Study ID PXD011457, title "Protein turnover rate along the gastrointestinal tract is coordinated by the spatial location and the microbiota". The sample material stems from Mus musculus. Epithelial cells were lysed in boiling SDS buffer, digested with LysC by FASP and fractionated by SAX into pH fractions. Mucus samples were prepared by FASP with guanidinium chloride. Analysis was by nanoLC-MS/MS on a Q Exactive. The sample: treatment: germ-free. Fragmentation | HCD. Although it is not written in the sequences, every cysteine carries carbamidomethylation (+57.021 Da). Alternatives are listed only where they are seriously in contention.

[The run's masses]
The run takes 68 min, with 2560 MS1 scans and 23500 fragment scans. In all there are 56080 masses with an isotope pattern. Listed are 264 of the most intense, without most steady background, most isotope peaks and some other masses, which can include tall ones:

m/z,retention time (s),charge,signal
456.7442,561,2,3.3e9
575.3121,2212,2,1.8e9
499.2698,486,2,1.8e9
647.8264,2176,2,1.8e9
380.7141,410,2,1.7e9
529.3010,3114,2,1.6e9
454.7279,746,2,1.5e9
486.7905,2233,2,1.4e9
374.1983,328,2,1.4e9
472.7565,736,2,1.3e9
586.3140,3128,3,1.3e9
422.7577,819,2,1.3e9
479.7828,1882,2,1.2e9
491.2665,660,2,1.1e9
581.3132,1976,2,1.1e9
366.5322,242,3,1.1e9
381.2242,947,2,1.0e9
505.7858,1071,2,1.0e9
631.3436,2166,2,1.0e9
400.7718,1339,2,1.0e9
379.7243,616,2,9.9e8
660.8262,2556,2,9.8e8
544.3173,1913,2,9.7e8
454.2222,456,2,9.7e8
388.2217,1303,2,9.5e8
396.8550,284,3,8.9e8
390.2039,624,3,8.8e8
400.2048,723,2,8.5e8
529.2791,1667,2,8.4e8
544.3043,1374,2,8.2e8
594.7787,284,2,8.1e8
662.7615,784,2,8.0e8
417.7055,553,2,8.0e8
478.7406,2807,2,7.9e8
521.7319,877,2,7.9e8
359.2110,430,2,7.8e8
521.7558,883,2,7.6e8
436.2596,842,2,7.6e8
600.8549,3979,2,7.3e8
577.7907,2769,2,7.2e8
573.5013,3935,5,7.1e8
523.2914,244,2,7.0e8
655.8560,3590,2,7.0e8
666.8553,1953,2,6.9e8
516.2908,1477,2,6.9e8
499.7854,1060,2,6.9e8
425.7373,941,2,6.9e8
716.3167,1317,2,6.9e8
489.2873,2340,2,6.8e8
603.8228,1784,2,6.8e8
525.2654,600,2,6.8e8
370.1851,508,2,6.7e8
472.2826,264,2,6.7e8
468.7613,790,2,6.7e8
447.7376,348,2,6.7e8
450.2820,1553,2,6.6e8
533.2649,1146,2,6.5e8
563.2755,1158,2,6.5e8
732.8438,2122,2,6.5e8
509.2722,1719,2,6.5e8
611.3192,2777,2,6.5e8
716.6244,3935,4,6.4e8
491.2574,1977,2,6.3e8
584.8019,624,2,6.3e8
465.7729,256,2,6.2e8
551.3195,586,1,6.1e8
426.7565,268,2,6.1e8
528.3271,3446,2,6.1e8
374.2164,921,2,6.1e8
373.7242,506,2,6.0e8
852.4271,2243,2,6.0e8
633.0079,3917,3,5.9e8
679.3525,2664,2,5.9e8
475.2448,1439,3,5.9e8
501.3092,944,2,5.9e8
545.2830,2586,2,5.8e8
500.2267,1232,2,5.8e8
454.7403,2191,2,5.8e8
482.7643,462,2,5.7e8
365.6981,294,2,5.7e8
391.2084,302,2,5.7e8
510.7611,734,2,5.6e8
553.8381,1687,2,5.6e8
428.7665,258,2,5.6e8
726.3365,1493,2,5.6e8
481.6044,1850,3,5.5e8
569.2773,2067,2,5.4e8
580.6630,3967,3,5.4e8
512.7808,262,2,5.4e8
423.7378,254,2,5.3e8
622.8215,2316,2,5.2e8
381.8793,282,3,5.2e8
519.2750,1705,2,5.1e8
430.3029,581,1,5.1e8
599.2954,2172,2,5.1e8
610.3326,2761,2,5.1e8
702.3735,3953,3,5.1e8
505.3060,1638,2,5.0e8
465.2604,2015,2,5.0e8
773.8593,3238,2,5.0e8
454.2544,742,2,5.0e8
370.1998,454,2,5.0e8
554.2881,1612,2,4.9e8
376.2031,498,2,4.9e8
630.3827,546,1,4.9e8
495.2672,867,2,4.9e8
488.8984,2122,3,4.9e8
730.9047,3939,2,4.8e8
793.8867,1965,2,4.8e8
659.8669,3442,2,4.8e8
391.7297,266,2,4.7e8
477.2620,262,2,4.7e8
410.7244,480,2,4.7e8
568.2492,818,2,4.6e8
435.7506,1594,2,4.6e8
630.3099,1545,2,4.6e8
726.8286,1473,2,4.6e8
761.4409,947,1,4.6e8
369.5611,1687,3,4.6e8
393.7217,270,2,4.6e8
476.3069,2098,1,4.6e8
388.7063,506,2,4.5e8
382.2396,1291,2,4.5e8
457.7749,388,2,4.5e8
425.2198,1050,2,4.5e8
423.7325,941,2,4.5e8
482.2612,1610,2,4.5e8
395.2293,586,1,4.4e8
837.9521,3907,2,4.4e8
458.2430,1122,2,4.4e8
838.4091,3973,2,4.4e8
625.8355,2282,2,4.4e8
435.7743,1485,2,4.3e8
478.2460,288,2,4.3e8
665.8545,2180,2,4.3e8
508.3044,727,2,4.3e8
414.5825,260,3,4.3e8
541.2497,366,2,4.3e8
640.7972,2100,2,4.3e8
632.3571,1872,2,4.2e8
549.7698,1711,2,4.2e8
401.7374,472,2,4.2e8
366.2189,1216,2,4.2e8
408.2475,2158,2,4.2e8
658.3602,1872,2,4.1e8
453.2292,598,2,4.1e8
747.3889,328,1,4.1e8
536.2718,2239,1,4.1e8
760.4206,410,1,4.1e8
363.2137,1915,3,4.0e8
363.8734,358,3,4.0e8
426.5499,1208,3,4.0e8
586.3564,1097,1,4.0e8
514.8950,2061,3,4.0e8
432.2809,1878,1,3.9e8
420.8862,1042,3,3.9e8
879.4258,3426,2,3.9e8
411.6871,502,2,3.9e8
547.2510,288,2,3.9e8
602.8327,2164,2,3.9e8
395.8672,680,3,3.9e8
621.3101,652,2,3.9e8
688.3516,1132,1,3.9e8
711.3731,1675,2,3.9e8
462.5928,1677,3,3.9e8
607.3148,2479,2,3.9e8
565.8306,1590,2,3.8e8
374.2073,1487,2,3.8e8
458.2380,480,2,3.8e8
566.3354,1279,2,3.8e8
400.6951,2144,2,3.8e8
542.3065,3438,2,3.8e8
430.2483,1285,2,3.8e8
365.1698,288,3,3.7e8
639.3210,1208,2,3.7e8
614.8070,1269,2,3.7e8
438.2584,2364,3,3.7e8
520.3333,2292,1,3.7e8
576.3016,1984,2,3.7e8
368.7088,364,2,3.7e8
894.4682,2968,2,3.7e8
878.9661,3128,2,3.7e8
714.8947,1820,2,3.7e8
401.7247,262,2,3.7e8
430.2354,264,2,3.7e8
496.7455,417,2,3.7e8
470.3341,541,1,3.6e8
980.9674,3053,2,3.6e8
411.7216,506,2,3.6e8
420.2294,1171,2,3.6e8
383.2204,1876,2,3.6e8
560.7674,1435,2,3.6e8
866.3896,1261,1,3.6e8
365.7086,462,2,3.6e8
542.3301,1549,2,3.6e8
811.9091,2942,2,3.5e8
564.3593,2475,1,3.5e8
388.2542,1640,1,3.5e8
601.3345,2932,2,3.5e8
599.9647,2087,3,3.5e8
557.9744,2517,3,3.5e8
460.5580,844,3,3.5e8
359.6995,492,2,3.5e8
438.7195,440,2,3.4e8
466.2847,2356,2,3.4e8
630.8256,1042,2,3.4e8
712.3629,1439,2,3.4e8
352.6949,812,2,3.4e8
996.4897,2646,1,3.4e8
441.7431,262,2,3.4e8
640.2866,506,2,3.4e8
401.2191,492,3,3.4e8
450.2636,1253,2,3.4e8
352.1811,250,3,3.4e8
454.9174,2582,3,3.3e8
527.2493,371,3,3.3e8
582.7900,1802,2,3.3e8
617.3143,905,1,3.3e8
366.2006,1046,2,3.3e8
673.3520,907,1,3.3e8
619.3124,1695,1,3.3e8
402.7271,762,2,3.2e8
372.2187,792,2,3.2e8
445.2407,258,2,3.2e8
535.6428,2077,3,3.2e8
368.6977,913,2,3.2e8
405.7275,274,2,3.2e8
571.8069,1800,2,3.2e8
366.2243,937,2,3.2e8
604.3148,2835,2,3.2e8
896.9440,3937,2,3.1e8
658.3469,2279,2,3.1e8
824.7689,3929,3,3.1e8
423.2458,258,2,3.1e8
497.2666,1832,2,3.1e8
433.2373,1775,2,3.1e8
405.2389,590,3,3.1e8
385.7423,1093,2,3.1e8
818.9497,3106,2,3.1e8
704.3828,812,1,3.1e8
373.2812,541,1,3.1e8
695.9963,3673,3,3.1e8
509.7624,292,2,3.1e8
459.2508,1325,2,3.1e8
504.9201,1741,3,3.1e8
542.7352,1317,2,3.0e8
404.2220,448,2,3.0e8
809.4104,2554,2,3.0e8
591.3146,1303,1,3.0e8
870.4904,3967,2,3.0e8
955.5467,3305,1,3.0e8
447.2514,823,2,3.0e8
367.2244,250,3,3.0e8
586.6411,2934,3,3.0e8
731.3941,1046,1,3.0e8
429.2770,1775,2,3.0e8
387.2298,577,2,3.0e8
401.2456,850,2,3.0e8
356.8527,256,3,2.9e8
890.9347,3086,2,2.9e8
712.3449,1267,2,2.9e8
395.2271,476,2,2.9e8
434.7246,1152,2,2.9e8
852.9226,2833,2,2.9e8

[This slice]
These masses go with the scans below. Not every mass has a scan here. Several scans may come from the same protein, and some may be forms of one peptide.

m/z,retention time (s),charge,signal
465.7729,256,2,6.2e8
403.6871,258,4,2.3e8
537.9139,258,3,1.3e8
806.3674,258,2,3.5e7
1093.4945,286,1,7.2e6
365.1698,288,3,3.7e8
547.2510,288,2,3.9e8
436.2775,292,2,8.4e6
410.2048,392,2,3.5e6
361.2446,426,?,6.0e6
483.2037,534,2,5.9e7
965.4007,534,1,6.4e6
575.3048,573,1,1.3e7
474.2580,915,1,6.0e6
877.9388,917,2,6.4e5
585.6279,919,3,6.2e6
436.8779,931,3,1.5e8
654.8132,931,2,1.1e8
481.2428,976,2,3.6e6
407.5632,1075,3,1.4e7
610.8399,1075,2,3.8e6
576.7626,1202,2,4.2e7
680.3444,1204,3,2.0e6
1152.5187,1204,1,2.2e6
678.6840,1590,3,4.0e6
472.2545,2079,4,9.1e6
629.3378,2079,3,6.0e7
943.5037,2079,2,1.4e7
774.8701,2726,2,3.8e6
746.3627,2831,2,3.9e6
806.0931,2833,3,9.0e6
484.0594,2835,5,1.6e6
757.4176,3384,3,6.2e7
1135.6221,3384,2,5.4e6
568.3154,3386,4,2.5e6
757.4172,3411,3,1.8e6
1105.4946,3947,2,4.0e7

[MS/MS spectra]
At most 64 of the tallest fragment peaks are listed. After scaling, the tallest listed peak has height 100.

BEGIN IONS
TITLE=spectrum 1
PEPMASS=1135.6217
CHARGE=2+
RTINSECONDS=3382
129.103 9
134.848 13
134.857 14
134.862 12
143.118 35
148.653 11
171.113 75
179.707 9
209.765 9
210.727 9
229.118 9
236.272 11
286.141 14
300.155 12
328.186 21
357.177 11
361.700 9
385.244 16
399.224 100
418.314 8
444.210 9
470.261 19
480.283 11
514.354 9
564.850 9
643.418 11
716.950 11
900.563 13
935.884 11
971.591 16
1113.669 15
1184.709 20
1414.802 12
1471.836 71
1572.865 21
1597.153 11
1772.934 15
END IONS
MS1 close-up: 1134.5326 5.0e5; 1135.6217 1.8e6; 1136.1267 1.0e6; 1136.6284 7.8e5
Sequences that fit:
- AVLDVAETGTEAAAATGVIGGIRK | 0.90
Protein: Serine (or cysteine) peptidase inhibitor, clade A, member 3K (Serpina3k, A0A0R4J0I1)
Labelled peaks:
ion	m/z
y6	643.418
y9	900.563
y10	971.591
y12	1113.669
y13	1184.709
y15	1414.802
y16	1471.836
y17	1572.865
y19	1772.934
b2	171.113
b4	399.224
y1-H2O	129.103
b5-H2O	480.283
a2	143.118
int(LD)	229.118
int(DVA)	286.141
int(VAE)	300.155
int(VLD)	328.186

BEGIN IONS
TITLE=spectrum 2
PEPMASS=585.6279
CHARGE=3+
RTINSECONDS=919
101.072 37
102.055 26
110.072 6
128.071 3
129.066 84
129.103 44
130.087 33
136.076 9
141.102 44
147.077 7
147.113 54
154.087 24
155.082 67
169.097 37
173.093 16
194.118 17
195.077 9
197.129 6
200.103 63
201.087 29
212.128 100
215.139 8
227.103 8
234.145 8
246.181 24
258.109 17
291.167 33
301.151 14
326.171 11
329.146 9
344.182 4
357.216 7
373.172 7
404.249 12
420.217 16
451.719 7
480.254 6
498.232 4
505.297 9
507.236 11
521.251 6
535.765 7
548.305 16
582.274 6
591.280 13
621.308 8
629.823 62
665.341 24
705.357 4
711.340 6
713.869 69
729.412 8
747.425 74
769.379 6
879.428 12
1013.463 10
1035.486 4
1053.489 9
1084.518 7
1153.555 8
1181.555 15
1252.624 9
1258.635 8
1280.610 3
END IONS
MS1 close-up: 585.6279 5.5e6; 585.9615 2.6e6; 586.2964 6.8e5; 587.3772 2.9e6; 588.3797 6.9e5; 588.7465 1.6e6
Sequences that fit:
- AGAEPAPERQAESSQVK | 0.99
Protein: Kininogen, LMW (Q7M084)
Labelled peaks:
ion	m/z
y1	147.113
y2	246.181
y5	548.305
y11	1258.635
y11++	629.823
y12++	665.341
y13++	713.869
b2	129.066
b3	200.103
b4	329.146
b9	879.428
y1-H2O	129.103
y1-NH3	130.087
y3-NH3	357.216
y11-NH3++	621.308
y13-NH3++	705.357
y14-H2O++	769.379
a2	101.072
a4	301.151
int(GAE)	258.109
int(PERQAE)	711.340
E immonium	102.055

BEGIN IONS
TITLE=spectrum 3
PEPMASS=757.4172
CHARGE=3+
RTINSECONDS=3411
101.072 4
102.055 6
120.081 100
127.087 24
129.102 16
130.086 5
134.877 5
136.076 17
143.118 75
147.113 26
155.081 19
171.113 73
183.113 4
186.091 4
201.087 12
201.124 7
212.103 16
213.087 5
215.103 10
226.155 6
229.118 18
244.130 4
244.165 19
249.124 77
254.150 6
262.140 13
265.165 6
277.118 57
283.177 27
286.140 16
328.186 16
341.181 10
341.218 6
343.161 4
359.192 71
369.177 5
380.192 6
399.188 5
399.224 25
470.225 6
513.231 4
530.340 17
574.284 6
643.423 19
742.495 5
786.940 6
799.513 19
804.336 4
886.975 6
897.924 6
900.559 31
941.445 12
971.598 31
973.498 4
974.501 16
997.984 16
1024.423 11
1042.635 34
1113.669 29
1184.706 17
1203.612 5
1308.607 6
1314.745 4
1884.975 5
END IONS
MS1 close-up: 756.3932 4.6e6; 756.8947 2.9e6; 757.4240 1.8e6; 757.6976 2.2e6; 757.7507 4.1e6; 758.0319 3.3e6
The same neutral mass as scan 1, at another charge and at about the same time. Shared peaks include that scan's b2, b4, y6, y9, y10, y12 and y13.
Sequences that fit:
- AVLDVAETGTEAAAATGVIGGIRK | 0.99
Protein: Serine (or cysteine) peptidase inhibitor, clade A, member 3K (Serpina3k, A0A0R4J0I1)
Labelled peaks:
ion	m/z
y1	147.113
y5	530.340
y6	643.423
y7	742.495
y8	799.513
y9	900.559
y10	971.598
y11	1042.635
y12	1113.669
y13	1184.706
y17++	786.940
y19++	886.975
b2	171.113
b4	399.224
y1-H2O	129.102
y1-NH3	130.086
a2	143.118
int(AAT)	244.130
int(DVA)	286.140
int(VLD)	328.186
int(IGGI)	341.218
int(EAAA)	343.161
E immonium	102.055
Likely interfering peptide: FEISAIRDLTTGYDDSQPDK, 3+, precursor 757.70. Ions: y2 262.140, b2 277.118, y3 359.192, y5 574.284, y7 804.336, y9 1024.423

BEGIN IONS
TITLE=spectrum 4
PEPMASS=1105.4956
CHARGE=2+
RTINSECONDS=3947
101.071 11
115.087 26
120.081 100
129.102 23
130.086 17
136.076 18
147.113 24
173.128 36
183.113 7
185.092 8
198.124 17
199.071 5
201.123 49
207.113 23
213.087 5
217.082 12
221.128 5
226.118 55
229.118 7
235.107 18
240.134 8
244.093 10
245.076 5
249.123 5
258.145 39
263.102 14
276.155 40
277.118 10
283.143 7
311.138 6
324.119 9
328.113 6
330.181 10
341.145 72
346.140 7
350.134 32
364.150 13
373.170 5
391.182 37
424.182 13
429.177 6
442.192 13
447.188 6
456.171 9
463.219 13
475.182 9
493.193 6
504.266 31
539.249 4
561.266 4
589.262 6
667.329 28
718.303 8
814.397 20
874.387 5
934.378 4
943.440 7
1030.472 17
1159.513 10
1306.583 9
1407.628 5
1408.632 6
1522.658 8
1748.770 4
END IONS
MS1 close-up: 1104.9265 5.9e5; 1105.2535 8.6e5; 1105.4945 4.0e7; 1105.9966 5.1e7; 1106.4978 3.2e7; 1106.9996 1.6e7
Sequences that fit:
- ISFDPQDTFESEFYLDEK | 0.99
Protein: Serine (or cysteine) peptidase inhibitor, clade A, member 3K (Serpina3k, A0A0R4J0I1) (or a close relative)
Labelled peaks:
ion	m/z
y1	147.113
y2	276.155
y3	391.182
y4	504.266
y5	667.329
y6	814.397
y7	943.440
y8	1030.472
y9	1159.513
y10	1306.583
y11	1407.628
y12	1522.658
y14++	874.387
b2	201.123
b4	463.219
y1-H2O	129.102
y1-NH3	130.086
y2-H2O	258.145
y3-H2O	373.170
b2-H2O	183.113
b3-H2O	330.181
a2	173.128
int(DP-CO)	185.092
int(PQ-CO)	198.124
int(DT-H2O)	199.071
int(SF-CO)	207.113
int(DP)	213.087
int(DT)	217.082
int(TF-CO)	221.128
int(PQ)	226.118
int(LD)	229.118
int(SF)	235.107
int(QD)	244.093
int(DE)	245.076
int(TF)	249.123
int(FD)	263.102
int(FE)	277.118
int(FY-CO)	283.143
int(FY)	311.138
int(DPQ)	341.145
int(DTF-H2O)	346.140
int(SFD)	350.134
int(DTF)	364.150
int(PQDT)	442.192
int(SFDP)	447.188
int(DPQD)	456.171
int(DTFE)	493.193
int(FYLD)	539.249
int(PQDTF)	589.262
int(PQDTFE)	718.303
Q immonium	101.071
F immonium	120.081
Y immonium	136.076
y11 isotope	1408.632

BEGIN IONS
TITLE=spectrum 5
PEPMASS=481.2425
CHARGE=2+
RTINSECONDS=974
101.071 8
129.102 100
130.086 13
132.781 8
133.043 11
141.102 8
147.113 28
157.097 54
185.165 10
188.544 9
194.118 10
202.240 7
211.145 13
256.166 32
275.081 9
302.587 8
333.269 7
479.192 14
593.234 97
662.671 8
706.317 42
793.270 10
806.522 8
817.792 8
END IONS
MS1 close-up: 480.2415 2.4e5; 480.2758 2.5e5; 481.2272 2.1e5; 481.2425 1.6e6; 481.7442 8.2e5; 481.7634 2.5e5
Sequences that fit:
- GVVLGGCGDK | 0.99
Protein: 4-aminobutyrate aminotransferase, mitochondrial (Abat, P61922)
Labelled peaks:
ion	m/z
y1	147.113
y4	479.192
y6	593.234
y7	706.317
b2	157.097
b3	256.166
y1-NH3	130.086
a2	129.102
int(GGC)	275.081
C(cam) immonium	133.043

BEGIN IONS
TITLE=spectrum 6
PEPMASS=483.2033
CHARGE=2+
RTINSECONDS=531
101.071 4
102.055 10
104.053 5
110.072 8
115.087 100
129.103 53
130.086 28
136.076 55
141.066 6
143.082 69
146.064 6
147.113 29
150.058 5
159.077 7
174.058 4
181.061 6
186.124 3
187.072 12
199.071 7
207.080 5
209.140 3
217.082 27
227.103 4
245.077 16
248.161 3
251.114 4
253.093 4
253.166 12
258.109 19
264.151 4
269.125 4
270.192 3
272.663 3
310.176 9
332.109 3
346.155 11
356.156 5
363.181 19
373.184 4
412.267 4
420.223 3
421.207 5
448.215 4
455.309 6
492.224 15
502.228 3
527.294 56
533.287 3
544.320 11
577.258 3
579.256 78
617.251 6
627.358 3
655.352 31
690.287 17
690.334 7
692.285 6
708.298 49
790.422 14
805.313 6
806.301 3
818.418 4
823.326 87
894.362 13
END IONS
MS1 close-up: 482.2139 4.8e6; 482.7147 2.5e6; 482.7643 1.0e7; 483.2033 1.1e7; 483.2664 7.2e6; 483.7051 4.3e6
Sequences that fit:
- AADESERGM | 0.99
Protein: Tropomyosin alpha-1 chain (Tpm1, P58771) (or a close relative)
Labelled peaks:
ion	m/z
y1	150.058
y2	207.080
y3	363.181
y4	492.224
y5	579.256
y6	708.298
y7	823.326
y8	894.362
b2	143.082
b3	258.109
y3-NH3	346.155
y6-H2O	690.287
y7-H2O	805.313
y7-NH3	806.301
a2	115.087
int(AD-CO)	159.077
int(AD)	187.072
int(ES-H2O)	199.071
int(ES)	217.082
int(DE)	245.077
int(DES)	332.109
int(SER)	373.184
int(ESER)	502.228
E immonium	102.055
M immonium	104.053

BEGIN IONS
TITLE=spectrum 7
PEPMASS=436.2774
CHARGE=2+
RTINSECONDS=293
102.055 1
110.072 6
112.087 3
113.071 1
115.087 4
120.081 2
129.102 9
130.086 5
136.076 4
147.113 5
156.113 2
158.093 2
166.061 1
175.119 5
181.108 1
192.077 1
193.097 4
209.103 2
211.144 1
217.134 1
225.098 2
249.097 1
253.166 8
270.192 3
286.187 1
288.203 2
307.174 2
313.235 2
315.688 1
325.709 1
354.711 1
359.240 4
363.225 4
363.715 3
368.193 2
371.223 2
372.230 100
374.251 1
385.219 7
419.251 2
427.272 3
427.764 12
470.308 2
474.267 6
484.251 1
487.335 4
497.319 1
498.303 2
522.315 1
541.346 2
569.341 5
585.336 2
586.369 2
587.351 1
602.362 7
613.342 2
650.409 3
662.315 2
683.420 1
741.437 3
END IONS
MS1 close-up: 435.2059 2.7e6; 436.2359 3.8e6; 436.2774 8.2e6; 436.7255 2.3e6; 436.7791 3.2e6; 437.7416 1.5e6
Sequences that fit:
- LRDIARK | 0.95
Protein: 4-aminobutyrate aminotransferase, mitochondrial (Abat, P61922)
Labelled peaks:
ion	m/z
y1	147.113
y3	374.251
y4	487.335
y5	602.362
b2	270.192
b3	385.219
b4	498.303
b5	569.341
b6++	363.225
y1-H2O	129.102
y1-NH3	130.086
y2-NH3	286.187
y4-NH3	470.308
y5-NH3	585.336
y6-NH3	741.437
y6-NH3++	371.223
b2-NH3	253.166
b3-NH3	368.193
b6-NH3++	354.711
a5	541.346
parent-H2O++	427.272
parent-NH3++	427.764
R-NH3 immonium	112.087

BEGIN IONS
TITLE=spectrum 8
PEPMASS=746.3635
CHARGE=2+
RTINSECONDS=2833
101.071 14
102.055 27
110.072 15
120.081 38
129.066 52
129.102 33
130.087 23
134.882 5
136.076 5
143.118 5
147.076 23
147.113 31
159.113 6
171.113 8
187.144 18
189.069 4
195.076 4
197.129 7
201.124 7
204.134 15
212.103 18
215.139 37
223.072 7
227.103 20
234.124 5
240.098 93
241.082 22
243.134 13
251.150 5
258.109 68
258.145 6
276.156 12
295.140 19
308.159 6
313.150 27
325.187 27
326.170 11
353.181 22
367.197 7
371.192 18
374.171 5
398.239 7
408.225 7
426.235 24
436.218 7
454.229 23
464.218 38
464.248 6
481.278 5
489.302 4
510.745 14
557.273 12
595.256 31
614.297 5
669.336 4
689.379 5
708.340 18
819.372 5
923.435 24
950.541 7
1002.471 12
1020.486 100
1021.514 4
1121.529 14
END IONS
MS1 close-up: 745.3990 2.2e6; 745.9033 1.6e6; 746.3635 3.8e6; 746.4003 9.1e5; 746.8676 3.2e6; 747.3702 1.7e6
Sequences that fit:
- EQLTPSQLMGMEK | 0.99
Protein: Transcription factor A, mitochondrial (Tfam, P40630)
Labelled peaks:
ion	m/z
y1	147.113
y2	276.156
y4	464.218
y5	595.256
y6	708.340
y8	923.435
y9	1020.486
y9++	510.745
y10	1121.529
b2	258.109
b3	371.192
y1-H2O	129.102
y1-NH3	130.087
y2-H2O	258.145
y7-NH3	819.372
y9-H2O	1002.471
b2-H2O	240.098
b2-NH3	241.082
b3-H2O	353.181
b4-H2O	454.229
a1	102.055
int(LT-CO)	187.144
int(MG)	189.069
int(LT-H2O)	197.129
int(LT)	215.139
int(PSQ-H2O)	295.140
int(PSQ)	313.150
int(PSQL)	426.235
int(PSQLM)	557.273
int(PSQLMG)	614.297
Q immonium	101.071

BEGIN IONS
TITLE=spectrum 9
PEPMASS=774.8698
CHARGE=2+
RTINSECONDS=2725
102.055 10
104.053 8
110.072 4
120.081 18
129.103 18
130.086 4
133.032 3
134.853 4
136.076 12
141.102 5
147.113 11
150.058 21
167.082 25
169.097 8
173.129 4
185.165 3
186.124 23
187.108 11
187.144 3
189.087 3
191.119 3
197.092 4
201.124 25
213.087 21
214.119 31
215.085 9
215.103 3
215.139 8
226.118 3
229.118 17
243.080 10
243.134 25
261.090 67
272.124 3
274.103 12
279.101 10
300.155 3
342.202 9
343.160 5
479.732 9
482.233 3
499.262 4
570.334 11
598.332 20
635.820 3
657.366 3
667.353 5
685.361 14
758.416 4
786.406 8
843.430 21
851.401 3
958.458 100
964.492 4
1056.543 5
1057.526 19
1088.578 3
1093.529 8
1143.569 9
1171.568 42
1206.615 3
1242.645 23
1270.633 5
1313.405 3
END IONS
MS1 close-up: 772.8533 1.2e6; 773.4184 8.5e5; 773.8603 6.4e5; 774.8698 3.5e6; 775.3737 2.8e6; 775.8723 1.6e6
Sequences that fit:
- DLRNVSTGDVNVEM | 0.99
Protein: Keratin, type I cytoskeletal 10 (KRT10, P13645, Homo sapiens) (or a close relative), a common contaminant
Labelled peaks:
ion	m/z
y1	150.058
y2	279.101
b2	229.118
b4	499.262
b5	598.332
b6	685.361
b7	786.406
b8	843.430
b9	958.458
b9++	479.732
b10	1057.526
b11	1171.568
b12	1270.633
b12++	635.820
y2-H2O	261.090
b4-NH3	482.233
b6-H2O	667.353
a2	201.124
a5	570.334
a6	657.366
a7	758.416
a11	1143.569
a12	1242.645
int(VS-H2O)	169.097
int(NV-CO)	186.124
int(VS)	187.108
int(ST)	189.087
int(NV)	214.119
int(DV)	215.103
int(GDV)	272.124
int(TGD)	274.103
int(NVE)	343.160
E immonium	102.055
M immonium	104.053

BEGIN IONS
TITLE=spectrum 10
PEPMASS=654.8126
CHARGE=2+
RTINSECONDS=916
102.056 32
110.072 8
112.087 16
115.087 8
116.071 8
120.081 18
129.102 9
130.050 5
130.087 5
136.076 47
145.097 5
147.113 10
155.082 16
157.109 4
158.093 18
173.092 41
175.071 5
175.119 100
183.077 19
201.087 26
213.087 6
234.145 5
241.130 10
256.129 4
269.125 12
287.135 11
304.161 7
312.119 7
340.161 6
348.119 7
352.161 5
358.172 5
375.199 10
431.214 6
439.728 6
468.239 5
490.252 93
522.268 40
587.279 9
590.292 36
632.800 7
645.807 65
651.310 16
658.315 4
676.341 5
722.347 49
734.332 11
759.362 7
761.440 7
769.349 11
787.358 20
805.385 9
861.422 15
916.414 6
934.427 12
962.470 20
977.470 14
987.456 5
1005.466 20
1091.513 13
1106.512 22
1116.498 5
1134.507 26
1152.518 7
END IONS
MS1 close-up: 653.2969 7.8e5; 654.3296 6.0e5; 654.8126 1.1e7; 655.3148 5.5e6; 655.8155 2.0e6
Sequences that fit:
- EAETRAEFAER | 0.99
Protein: Tropomyosin alpha-1 chain (Tpm1, P58771) (or a close relative)
Labelled peaks:
ion	m/z
y1	175.119
y2	304.161
y3	375.199
y4	522.268
y5	651.310
y6	722.347
y7++	439.728
y8++	490.252
y10++	590.292
b2	201.087
b5	587.279
b6	658.315
b7	787.358
b8	934.427
b9	1005.466
b10	1134.507
y1-H2O	157.109
y1-NH3	158.093
y2-NH3	287.135
y3-NH3	358.172
y7-NH3	861.422
y7-NH3++	431.214
y8-NH3	962.470
y9-NH3	1091.513
b2-H2O	183.077
b3-H2O	312.119
b7-H2O	769.349
b8-H2O	916.414
b9-H2O	987.456
b10-H2O	1116.498
a1	102.056
a2	173.092
a7	759.362
a9	977.470
a10	1106.512
parent-H2O++	645.807
R-NH3 immonium	112.087
F immonium	120.081

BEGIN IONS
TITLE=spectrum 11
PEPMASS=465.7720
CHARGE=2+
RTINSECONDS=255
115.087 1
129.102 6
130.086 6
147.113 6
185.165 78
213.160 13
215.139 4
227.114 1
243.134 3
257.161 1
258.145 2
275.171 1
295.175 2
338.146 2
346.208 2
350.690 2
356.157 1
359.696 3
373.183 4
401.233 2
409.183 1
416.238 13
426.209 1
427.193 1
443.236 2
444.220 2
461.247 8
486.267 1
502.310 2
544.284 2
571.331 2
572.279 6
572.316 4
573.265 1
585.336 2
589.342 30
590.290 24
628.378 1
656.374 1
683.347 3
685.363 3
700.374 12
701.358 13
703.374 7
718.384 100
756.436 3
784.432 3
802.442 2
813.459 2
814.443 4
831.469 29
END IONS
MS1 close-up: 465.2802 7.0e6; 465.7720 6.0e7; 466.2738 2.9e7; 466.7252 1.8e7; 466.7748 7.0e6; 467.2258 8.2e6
Sequences that fit:
- VIESRAQK | 0.99
Protein: Tropomyosin alpha-1 chain (Tpm1, P58771)
Labelled peaks:
ion	m/z
y1	147.113
y2	275.171
y3	346.208
y4	502.310
y5	589.342
y5++	295.175
y6	718.384
y6++	359.696
y7	831.469
y7++	416.238
b2	213.160
b5	585.336
b6	656.374
b7	784.432
y1-H2O	129.102
y1-NH3	130.086
y2-H2O	257.161
y2-NH3	258.145
y5-H2O	571.331
y5-NH3	572.316
y6-H2O	700.374
y6-NH3	701.358
y6-H2O++	350.690
y7-H2O	813.459
y7-NH3	814.443
a2	185.165
a6	628.378
a7	756.436
int(IE-CO)	215.139
int(IE)	243.134
int(ESR)	373.183
int(SRAQ)	443.236
int(ESRA)	444.220
int(IESR)	486.267

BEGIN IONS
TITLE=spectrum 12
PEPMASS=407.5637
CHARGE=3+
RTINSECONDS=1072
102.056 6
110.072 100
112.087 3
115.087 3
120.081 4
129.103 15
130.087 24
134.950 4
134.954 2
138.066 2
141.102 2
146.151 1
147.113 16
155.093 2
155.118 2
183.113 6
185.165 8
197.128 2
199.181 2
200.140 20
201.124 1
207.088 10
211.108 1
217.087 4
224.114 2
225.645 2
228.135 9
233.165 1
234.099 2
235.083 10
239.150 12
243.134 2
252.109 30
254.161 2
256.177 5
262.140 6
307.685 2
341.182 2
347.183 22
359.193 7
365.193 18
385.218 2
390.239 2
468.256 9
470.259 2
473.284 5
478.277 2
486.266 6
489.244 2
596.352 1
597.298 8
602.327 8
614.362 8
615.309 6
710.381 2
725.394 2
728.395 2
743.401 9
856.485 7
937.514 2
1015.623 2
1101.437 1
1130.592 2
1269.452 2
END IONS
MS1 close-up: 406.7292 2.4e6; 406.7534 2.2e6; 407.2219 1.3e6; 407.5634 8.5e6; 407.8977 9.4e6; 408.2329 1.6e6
Sequences that fit:
- HNLIEVRPDK | 0.99
Protein: Sulfide:quinone oxidoreductase, mitochondrial (Sqor, Q9R112)
Labelled peaks:
ion	m/z
y1	147.113
y2	262.140
y3	359.193
y5	614.362
y5++	307.685
y6	743.401
y7	856.485
b2	252.109
b3	365.193
b4	478.277
y1-H2O	129.103
y1-NH3	130.087
y3-H2O	341.182
y5-H2O	596.352
y6-H2O	725.394
b2-H2O	234.099
b2-NH3	235.083
b3-H2O	347.183
a2	224.114
int(NL-CO)	200.140
int(NL)	228.135
int(IE)	243.134
int(RP)	254.161
int(VR)	256.177
int(EVR)	385.218
int(VRPD)	468.256
int(NLIE)	470.259
E immonium	102.056
H immonium	110.072
R-NH3 immonium	112.087

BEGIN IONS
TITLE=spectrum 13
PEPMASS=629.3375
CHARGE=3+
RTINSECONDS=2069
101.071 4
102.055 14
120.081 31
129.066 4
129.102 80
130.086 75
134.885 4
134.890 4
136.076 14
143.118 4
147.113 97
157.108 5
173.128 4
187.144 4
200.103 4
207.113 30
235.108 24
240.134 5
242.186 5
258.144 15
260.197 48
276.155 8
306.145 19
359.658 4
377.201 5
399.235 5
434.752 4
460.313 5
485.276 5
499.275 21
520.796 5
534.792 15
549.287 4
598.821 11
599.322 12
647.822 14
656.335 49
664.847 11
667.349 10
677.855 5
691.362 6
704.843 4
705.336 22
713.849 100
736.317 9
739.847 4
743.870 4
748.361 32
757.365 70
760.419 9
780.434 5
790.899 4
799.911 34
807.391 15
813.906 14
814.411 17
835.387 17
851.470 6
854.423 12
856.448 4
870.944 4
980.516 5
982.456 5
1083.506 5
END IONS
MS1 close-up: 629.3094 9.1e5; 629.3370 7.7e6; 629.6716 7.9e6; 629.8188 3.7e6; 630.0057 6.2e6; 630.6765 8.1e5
Sequences that fit:
- RIERELAEAQDDSILK | 0.99
Protein: ATP synthase F(0) complex subunit e, mitochondrial (Atp5me, Q06185)
Labelled peaks:
ion	m/z
y1	147.113
y2	260.197
y3++	187.144
y4	460.313
b3	399.235
b7++	434.752
b8++	499.275
b9++	534.792
b10++	598.821
b11++	656.335
b12++	713.849
b13++	757.365
b14++	813.906
y1-H2O	129.102
y1-NH3	130.086
y2-H2O	242.186
y14-H2O++	799.911
y15-H2O++	856.448
b5-NH3	667.349
b6-NH3	780.434
b7-NH3	851.470
b8-NH3	980.516
b11-NH3++	647.822
b12-H2O++	704.843
b12-NH3++	705.336
b13-H2O++	748.361
int(AQ)	200.103
Q immonium	101.071
E immonium	102.055
b10++ isotope	599.322
b14++ isotope	814.411

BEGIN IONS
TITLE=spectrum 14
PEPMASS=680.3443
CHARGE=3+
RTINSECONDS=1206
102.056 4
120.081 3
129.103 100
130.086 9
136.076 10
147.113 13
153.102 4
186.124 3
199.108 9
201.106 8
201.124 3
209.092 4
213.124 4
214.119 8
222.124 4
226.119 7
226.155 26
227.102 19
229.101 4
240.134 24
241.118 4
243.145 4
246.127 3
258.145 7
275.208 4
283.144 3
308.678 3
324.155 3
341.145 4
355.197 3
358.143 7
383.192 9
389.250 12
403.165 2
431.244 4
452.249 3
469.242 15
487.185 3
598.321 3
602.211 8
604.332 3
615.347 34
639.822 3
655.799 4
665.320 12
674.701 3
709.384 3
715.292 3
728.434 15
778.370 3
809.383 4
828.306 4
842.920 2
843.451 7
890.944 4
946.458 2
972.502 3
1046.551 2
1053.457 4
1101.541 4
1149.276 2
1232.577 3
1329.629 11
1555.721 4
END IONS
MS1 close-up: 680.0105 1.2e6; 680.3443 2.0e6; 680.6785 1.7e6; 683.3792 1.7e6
Sequences that fit: no peptide assigned

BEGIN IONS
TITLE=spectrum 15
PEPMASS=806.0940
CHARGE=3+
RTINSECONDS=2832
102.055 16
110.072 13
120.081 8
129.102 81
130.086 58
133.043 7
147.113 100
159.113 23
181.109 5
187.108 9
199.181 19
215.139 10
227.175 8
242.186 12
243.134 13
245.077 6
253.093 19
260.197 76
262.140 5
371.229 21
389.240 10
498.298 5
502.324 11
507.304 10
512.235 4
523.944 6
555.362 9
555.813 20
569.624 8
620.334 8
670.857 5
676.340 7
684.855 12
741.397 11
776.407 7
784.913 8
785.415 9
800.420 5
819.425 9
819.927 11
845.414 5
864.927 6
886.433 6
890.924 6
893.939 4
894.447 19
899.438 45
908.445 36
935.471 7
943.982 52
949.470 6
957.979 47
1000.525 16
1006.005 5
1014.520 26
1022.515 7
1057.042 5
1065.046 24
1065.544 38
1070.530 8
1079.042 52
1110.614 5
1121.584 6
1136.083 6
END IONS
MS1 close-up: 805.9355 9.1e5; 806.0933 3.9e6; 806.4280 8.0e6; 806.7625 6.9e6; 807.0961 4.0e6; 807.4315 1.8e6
Sequences that fit:
- LLTARHFRDEELSCSVLELK | 0.99
Protein: Serine (or cysteine) peptidase inhibitor, clade A, member 3K (Serpina3k, A0A0R4J0I1)
Labelled peaks:
ion	m/z
y1	147.113
y2	260.197
y3	389.240
y4	502.324
b2	227.175
b5	555.362
b8++	498.298
b9	1110.614
b9++	555.813
b10++	620.334
b11++	684.855
b12++	741.397
b13++	784.913
b14++	864.927
b15++	908.445
b16++	957.979
b17++	1014.520
b18++	1079.042
y1-H2O	129.102
y1-NH3	130.086
y2-H2O	242.186
y3-H2O	371.229
b11-NH3++	676.340
b15-H2O++	899.438
b16-NH3++	949.470
b17-NH3++	1006.005
b18-NH3++	1070.530
a2	199.181
parent-NH3+++	800.420
int(SV-CO)	159.113
int(SV)	187.108
int(LT)	215.139
int(EL)	243.134
int(DE)	245.077
E immonium	102.055
H immonium	110.072
F immonium	120.081
C(cam) immonium	133.043
b13++ isotope	785.415

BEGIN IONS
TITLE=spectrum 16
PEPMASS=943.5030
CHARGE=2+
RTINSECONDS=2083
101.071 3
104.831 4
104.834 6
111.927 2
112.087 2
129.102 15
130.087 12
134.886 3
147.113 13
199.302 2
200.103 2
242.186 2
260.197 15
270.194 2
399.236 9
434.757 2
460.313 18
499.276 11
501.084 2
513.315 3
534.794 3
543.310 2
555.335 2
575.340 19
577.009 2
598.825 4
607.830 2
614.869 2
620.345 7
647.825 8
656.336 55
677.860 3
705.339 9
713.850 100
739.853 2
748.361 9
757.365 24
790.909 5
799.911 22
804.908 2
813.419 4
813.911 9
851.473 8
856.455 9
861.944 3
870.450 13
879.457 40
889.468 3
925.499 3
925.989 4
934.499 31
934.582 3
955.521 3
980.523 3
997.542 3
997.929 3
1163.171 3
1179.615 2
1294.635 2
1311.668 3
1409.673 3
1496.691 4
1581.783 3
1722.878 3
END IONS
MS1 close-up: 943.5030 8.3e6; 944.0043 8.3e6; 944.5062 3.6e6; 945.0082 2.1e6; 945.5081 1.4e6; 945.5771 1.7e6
Same neutral mass as scan 13, at another charge and at about the same time. Shared peaks include scan 13's b10++, b11++, b12++, b13++, b14++, y1, y2 and y4.
Sequences that fit:
- RIERELAEAQDDSILK | 0.99
Protein: ATP synthase F(0) complex subunit e, mitochondrial (Atp5me, Q06185)
Labelled peaks:
ion	m/z
y1	147.113
y2	260.197
y4	460.313
y5	575.340
y8	889.468
b2	270.194
b3	399.236
b4	555.335
b8	997.542
b8++	499.276
b9++	534.794
b10++	598.825
b11	1311.668
b11++	656.336
b12++	713.850
b13++	757.365
b14++	813.911
b15++	870.450
y1-H2O	129.102
y1-NH3	130.087
y2-H2O	242.186
y14-H2O++	799.911
y15-H2O++	856.455
b7-NH3	851.473
b8-NH3	980.523
b10-NH3	1179.615
b11-NH3	1294.635
b11-NH3++	647.825
b12-NH3	1409.673
b12-NH3++	705.339
b13-NH3	1496.691
b13-H2O++	748.361
b14-H2O++	804.908
b15-NH3	1722.878
b15-NH3++	861.944
parent-H2O++	934.499
int(AQ)	200.103
Q immonium	101.071
R-NH3 immonium	112.087

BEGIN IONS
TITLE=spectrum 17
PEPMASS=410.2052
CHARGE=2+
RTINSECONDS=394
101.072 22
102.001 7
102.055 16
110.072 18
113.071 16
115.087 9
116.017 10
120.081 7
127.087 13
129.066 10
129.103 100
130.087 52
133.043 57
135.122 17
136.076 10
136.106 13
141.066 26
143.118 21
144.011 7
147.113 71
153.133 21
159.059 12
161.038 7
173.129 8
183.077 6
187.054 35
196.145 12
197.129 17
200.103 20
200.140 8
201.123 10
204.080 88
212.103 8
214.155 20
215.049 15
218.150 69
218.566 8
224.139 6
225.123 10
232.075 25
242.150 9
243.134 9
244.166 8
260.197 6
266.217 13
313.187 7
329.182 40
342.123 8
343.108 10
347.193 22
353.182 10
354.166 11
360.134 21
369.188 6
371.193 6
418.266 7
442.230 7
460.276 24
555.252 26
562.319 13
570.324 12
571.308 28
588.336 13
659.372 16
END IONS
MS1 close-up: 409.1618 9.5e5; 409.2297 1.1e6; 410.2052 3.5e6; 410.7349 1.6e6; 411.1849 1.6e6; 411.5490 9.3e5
Sequences that fit:
- CAQIEAK | 0.99
Protein: Nucleosome assembly protein 1-like 1 (Nap1l1, P28656)
Labelled peaks:
ion	m/z
y1	147.113
y2	218.150
y3	347.193
y4	460.276
y5	588.336
y6	659.372
b2	232.075
b3	360.134
y1-H2O	129.103
y1-NH3	130.087
y2-H2O	200.140
y2-NH3	201.123
y3-H2O	329.182
y5-H2O	570.324
y5-NH3	571.308
b3-H2O	342.123
b3-NH3	343.108
a1	133.043
a2	204.080
int(AQ)	200.103
int(QI-CO)	214.155
int(IE-H2O)	225.123
int(QI)	242.150
int(IE)	243.134
int(AQI)	313.187
int(QIE-H2O)	353.182
int(QIE)	371.193
int(AQIE)	442.230
Q immonium	101.072
E immonium	102.055

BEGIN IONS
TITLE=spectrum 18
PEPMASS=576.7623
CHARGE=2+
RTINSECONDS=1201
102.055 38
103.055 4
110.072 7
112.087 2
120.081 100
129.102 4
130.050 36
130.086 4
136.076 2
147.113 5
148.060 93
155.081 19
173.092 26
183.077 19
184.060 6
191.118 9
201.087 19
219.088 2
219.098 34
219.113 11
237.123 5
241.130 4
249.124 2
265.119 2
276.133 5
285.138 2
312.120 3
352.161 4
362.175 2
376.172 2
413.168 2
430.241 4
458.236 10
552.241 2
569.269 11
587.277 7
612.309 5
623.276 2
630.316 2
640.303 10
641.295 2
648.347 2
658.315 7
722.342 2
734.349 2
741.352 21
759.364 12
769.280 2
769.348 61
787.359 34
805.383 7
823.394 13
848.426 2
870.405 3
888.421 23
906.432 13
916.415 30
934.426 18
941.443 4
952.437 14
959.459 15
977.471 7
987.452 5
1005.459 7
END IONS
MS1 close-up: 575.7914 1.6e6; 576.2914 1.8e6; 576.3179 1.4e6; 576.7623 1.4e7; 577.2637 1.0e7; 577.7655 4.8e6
Compared with scan 10, the neutral mass is about 156.10 Da lighter. Shared peaks include that scan's b2, b5, b6, b7, b8 and b9. Shifted by that mass: scan 10's y2 to 148.060 (y1 here), y3 to 219.098 (y2 here).
Sequences that fit:
- EAETRAEFAE | 0.99
Protein: Tropomyosin alpha-1 chain (Tpm1, P58771) (or a close relative)
Labelled peaks:
ion	m/z
y1	148.060
y2	219.098
y6	722.342
y7	823.394
y8	952.437
b2	201.087
b5	587.277
b6	658.315
b7	787.359
b8	934.426
b9	1005.459
y1-H2O	130.050
y7-H2O	805.383
b2-H2O	183.077
b3-H2O	312.120
b4-H2O	413.168
b5-H2O	569.269
b5-H2O++	285.138
b6-H2O	640.303
b6-NH3	641.295
b7-H2O	769.348
b8-H2O	916.415
b9-H2O	987.452
a1	102.055
a2	173.092
a6	630.316
a7	759.364
a8	906.432
a9	977.471
int(FA-CO)	191.118
int(FA)	219.113
int(AETR)	458.236
R-NH3 immonium	112.087
F immonium	120.081

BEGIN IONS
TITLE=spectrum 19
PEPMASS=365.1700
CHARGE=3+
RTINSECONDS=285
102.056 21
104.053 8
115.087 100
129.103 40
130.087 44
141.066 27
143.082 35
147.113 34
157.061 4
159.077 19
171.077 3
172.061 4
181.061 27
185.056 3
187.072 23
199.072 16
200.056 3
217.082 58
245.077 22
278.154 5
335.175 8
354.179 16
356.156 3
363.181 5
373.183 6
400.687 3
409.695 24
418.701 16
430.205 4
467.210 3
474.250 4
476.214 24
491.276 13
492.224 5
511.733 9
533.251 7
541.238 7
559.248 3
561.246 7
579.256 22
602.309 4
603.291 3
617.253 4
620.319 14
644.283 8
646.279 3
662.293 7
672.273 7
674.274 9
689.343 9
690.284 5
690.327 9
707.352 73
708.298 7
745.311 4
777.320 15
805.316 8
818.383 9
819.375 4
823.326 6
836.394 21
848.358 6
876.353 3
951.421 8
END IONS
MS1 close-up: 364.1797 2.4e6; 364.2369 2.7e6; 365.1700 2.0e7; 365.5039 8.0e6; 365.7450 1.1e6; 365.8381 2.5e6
Compared with scan 6, this peptide measures about 128.10 Da heavier. Recurring here: that scan's b2. Shifted by that mass: scan 6's y1 to 278.154 (y2 here), y2 to 335.175 (y3 here), y3 to 491.276 (y4 here), y4 to 620.319 (y5 here), y5 to 707.352 (y6 here).
Sequences that fit:
- AADESERGMK | 0.99
Protein: Tropomyosin alpha-1 chain (Tpm1, P58771) (or a close relative)
Labelled peaks:
ion	m/z
y1	147.113
y2	278.154
y3	335.175
y4	491.276
y5	620.319
y6	707.352
y6++	354.179
y7	836.394
y7++	418.701
y8	951.421
y8++	476.214
y9++	511.733
b2	143.082
y1-H2O	129.103
y1-NH3	130.087
y4-NH3	474.250
y5-H2O	602.309
y5-NH3	603.291
y6-H2O	689.343
y6-NH3	690.327
y7-H2O	818.383
y7-NH3	819.375
y7-H2O++	409.695
y8-H2O++	467.210
a2	115.087
int(AD-CO)	159.077
int(AD)	187.072
int(ES-H2O)	199.072
int(ES)	217.082
int(DE)	245.077
int(SER)	373.183
int(SERG)	430.205
E immonium	102.056
M immonium	104.053

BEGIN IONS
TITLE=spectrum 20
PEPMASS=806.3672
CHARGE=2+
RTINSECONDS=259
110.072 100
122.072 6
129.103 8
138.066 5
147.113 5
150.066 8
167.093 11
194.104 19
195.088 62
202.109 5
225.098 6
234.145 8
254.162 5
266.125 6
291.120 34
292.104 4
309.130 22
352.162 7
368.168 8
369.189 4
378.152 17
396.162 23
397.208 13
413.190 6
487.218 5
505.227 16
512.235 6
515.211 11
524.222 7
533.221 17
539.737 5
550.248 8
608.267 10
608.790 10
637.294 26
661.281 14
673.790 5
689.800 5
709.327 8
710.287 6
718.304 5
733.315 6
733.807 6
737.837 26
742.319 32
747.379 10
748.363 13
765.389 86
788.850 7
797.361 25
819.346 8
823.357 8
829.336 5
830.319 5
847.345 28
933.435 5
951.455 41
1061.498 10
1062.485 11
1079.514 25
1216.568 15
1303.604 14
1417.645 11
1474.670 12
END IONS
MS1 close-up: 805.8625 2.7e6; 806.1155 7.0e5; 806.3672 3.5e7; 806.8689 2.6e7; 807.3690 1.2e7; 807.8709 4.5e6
Sequences that fit:
- HGNSHQGEPRDYSK | 0.99
Protein: Keratin, type I cytoskeletal 10 (KRT10, P13645, Homo sapiens) (or a close relative), a common contaminant
Labelled peaks:
ion	m/z
y1	147.113
y2	234.145
y3	397.208
y4	512.235
y6	765.389
y8	951.455
y9	1079.514
y10	1216.568
y10++	608.790
y11	1303.604
y12	1417.645
y12++	709.327
y13	1474.670
y13++	737.837
b2	195.088
b3	309.130
b4	396.162
b5	533.221
b6	661.281
b7	718.304
b8	847.345
b11++	608.267
b12++	689.800
b13++	733.315
y1-H2O	129.103
y6-H2O	747.379
y6-NH3	748.363
y8-H2O	933.435
y9-H2O	1061.498
y9-NH3	1062.485
b3-H2O	291.120
b3-NH3	292.104
b4-H2O	378.152
b5-H2O	515.211
b8-H2O	829.336
b8-NH3	830.319
a2	167.093
a4	368.168
a5	505.227
a8	819.346
parent-H2O++	797.361
int(SH)	225.098
int(PR)	254.162
int(HQ)	266.125
int(PRD)	369.189
H immonium	110.072

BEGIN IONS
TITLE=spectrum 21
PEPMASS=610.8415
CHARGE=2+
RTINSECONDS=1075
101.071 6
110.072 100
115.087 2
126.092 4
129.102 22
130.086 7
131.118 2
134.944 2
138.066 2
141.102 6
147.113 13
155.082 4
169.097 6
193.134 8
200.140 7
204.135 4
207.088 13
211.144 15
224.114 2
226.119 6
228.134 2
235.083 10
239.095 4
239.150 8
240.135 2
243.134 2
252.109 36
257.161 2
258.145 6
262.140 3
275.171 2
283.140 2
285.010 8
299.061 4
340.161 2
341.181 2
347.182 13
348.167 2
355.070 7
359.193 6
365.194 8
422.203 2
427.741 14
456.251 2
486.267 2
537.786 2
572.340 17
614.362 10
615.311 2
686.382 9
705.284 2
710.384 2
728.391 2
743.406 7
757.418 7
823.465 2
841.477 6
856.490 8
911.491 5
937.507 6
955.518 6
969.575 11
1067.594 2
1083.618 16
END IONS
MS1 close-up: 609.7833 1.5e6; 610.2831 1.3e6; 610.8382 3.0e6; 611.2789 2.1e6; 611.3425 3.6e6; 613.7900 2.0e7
Same neutral mass as scan 12, in a different charge state and at about the same time. Recurring here: scan 12's b2, b3, y1, y2, y3, y5, y6 and y7.
Sequences that fit:
- HNLIEVRPDK | 0.99
Protein: Sulfide:quinone oxidoreductase, mitochondrial (Sqor, Q9R112)
Labelled peaks:
ion	m/z
y1	147.113
y2	262.140
y3	359.193
y5	614.362
y6	743.406
y7	856.490
y8	969.575
y9	1083.618
b2	252.109
b3	365.194
b9++	537.786
y1-H2O	129.102
y1-NH3	130.086
y3-H2O	341.181
b2-NH3	235.083
b3-H2O	347.182
b3-NH3	348.167
a2	224.114
int(NL-CO)	200.140
int(NL)	228.134
int(IE)	243.134
H immonium	110.072

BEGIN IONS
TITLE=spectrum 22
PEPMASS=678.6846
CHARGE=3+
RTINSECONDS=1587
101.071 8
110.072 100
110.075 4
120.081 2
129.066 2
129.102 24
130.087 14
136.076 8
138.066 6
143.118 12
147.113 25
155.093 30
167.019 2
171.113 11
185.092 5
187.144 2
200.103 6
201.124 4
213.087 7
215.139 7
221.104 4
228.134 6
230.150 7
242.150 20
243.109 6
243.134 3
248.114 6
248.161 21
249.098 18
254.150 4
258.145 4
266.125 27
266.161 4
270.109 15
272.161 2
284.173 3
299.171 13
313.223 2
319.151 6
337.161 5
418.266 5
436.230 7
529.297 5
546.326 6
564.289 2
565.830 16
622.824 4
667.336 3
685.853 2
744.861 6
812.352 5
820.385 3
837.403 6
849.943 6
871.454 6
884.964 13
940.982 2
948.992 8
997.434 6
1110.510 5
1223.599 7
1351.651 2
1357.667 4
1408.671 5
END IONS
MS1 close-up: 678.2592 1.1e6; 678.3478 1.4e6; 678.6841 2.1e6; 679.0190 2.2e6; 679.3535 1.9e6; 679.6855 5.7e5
Sequences that fit:
- HQAVQLPREGQEDQGLTK | 0.99
Protein: Polypyrimidine tract-binding protein 3 (Ptbp3, Q8BHD7)
Labelled peaks:
ion	m/z
y1	147.113
y2	248.161
y4	418.266
y5	546.326
y12	1357.667
y16++	884.964
y17++	948.992
b2	266.125
b3	337.161
b4	436.230
b5	564.289
b11++	622.824
b13++	744.861
b15++	837.403
y1-H2O	129.102
y1-NH3	130.087
y2-H2O	230.150
y4-NH3++	201.124
y5-NH3	529.297
b2-H2O	248.114
b2-NH3	249.098
b3-H2O	319.151
int(AV-CO)	143.118
int(AV)	171.113
int(LT-CO)	187.144
int(QA)	200.103
int(LT)	215.139
int(VQ)	228.134
int(QL)	242.150
int(GLT-H2O)	254.150
int(GLT)	272.161
int(QAV)	299.171
Q immonium	101.071
H immonium	110.072

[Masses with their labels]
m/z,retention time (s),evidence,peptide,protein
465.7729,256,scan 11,VIESRAQK,Tpm1
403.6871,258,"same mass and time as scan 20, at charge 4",HGNSHQGEPRDYSK,"KRT10 of Homo sapiens (or a close relative), a contaminant"
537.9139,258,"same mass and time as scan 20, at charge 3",HGNSHQGEPRDYSK,"KRT10 of Homo sapiens (or a close relative), a contaminant"
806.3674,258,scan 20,HGNSHQGEPRDYSK,"KRT10 of Homo sapiens (or a close relative), a contaminant"
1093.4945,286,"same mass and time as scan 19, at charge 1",AADESERGMK,Tpm1 (or a close relative)
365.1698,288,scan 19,AADESERGMK,Tpm1 (or a close relative)
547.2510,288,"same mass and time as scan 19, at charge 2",AADESERGMK,Tpm1 (or a close relative)
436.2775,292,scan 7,LRDIARK,Abat
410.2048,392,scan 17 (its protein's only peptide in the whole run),CAQIEAK,Nap1l1 (rests on one peptide)
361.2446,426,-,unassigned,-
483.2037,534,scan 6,AADESERGM,Tpm1 (or a close relative)
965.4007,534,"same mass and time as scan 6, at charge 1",AADESERGM,Tpm1 (or a close relative)
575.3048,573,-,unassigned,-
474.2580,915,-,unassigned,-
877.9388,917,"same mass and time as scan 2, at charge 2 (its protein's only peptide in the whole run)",AGAEPAPERQAESSQVK,"Kininogen, LMW (Q7M084) (rests on one peptide)"
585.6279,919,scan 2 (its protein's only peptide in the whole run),AGAEPAPERQAESSQVK,"Kininogen, LMW (Q7M084) (rests on one peptide)"
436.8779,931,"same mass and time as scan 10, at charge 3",EAETRAEFAER,Tpm1 (or a close relative)
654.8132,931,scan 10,EAETRAEFAER,Tpm1 (or a close relative)
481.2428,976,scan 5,GVVLGGCGDK,Abat
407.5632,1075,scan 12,HNLIEVRPDK,Sqor
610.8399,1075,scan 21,HNLIEVRPDK,Sqor
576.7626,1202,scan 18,EAETRAEFAE,Tpm1 (or a close relative)
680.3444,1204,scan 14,unassigned,-
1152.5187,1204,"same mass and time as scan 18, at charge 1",EAETRAEFAE,Tpm1 (or a close relative)
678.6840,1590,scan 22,HQAVQLPREGQEDQGLTK,Ptbp3
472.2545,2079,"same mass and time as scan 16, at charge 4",RIERELAEAQDDSILK,Atp5me
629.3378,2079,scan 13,RIERELAEAQDDSILK,Atp5me
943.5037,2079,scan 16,RIERELAEAQDDSILK,Atp5me
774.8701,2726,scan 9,DLRNVSTGDVNVEM,"KRT10 of Homo sapiens (or a close relative), a contaminant"
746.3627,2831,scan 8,EQLTPSQLMGMEK,Tfam
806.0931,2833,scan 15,LLTARHFRDEELSCSVLELK,Serpina3k
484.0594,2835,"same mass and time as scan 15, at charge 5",LLTARHFRDEELSCSVLELK,Serpina3k
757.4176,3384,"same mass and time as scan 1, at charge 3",AVLDVAETGTEAAAATGVIGGIRK,Serpina3k
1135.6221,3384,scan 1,AVLDVAETGTEAAAATGVIGGIRK,Serpina3k
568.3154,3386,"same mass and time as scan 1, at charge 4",AVLDVAETGTEAAAATGVIGGIRK,Serpina3k
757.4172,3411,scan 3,AVLDVAETGTEAAAATGVIGGIRK,Serpina3k
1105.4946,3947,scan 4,ISFDPQDTFESEFYLDEK,Serpina3k (or a close relative)

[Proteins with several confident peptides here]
- Scans 1, 3, 4 and 15: 3 peptides of Serine (or cysteine) peptidase inhibitor, clade A, member 3K (Serpina3k, A0A0R4J0I1). These scans cover residues 218-235, 247-266 and 361-384 of its 418 residues. 1 of the peptides could also come from a close relative.
- Scans 5 and 7: 2 peptides of 4-aminobutyrate aminotransferase, mitochondrial (Abat, P61922). These scans cover residues 312-318 and 461-470 of its 500 residues.
- Scans 6, 10, 11, 18 and 19: 5 peptides of Tropomyosin alpha-1 chain (Tpm1, P58771). These scans cover residues 119-136 and 234-244 of its 284 residues. 4 of the peptides could also come from a close relative.
- Scans 9 and 20: 2 peptides of Keratin, type I cytoskeletal 10 (KRT10, P13645, Homo sapiens), a common contaminant. These scans cover residues 185-198 and 293-306 of its 584 residues.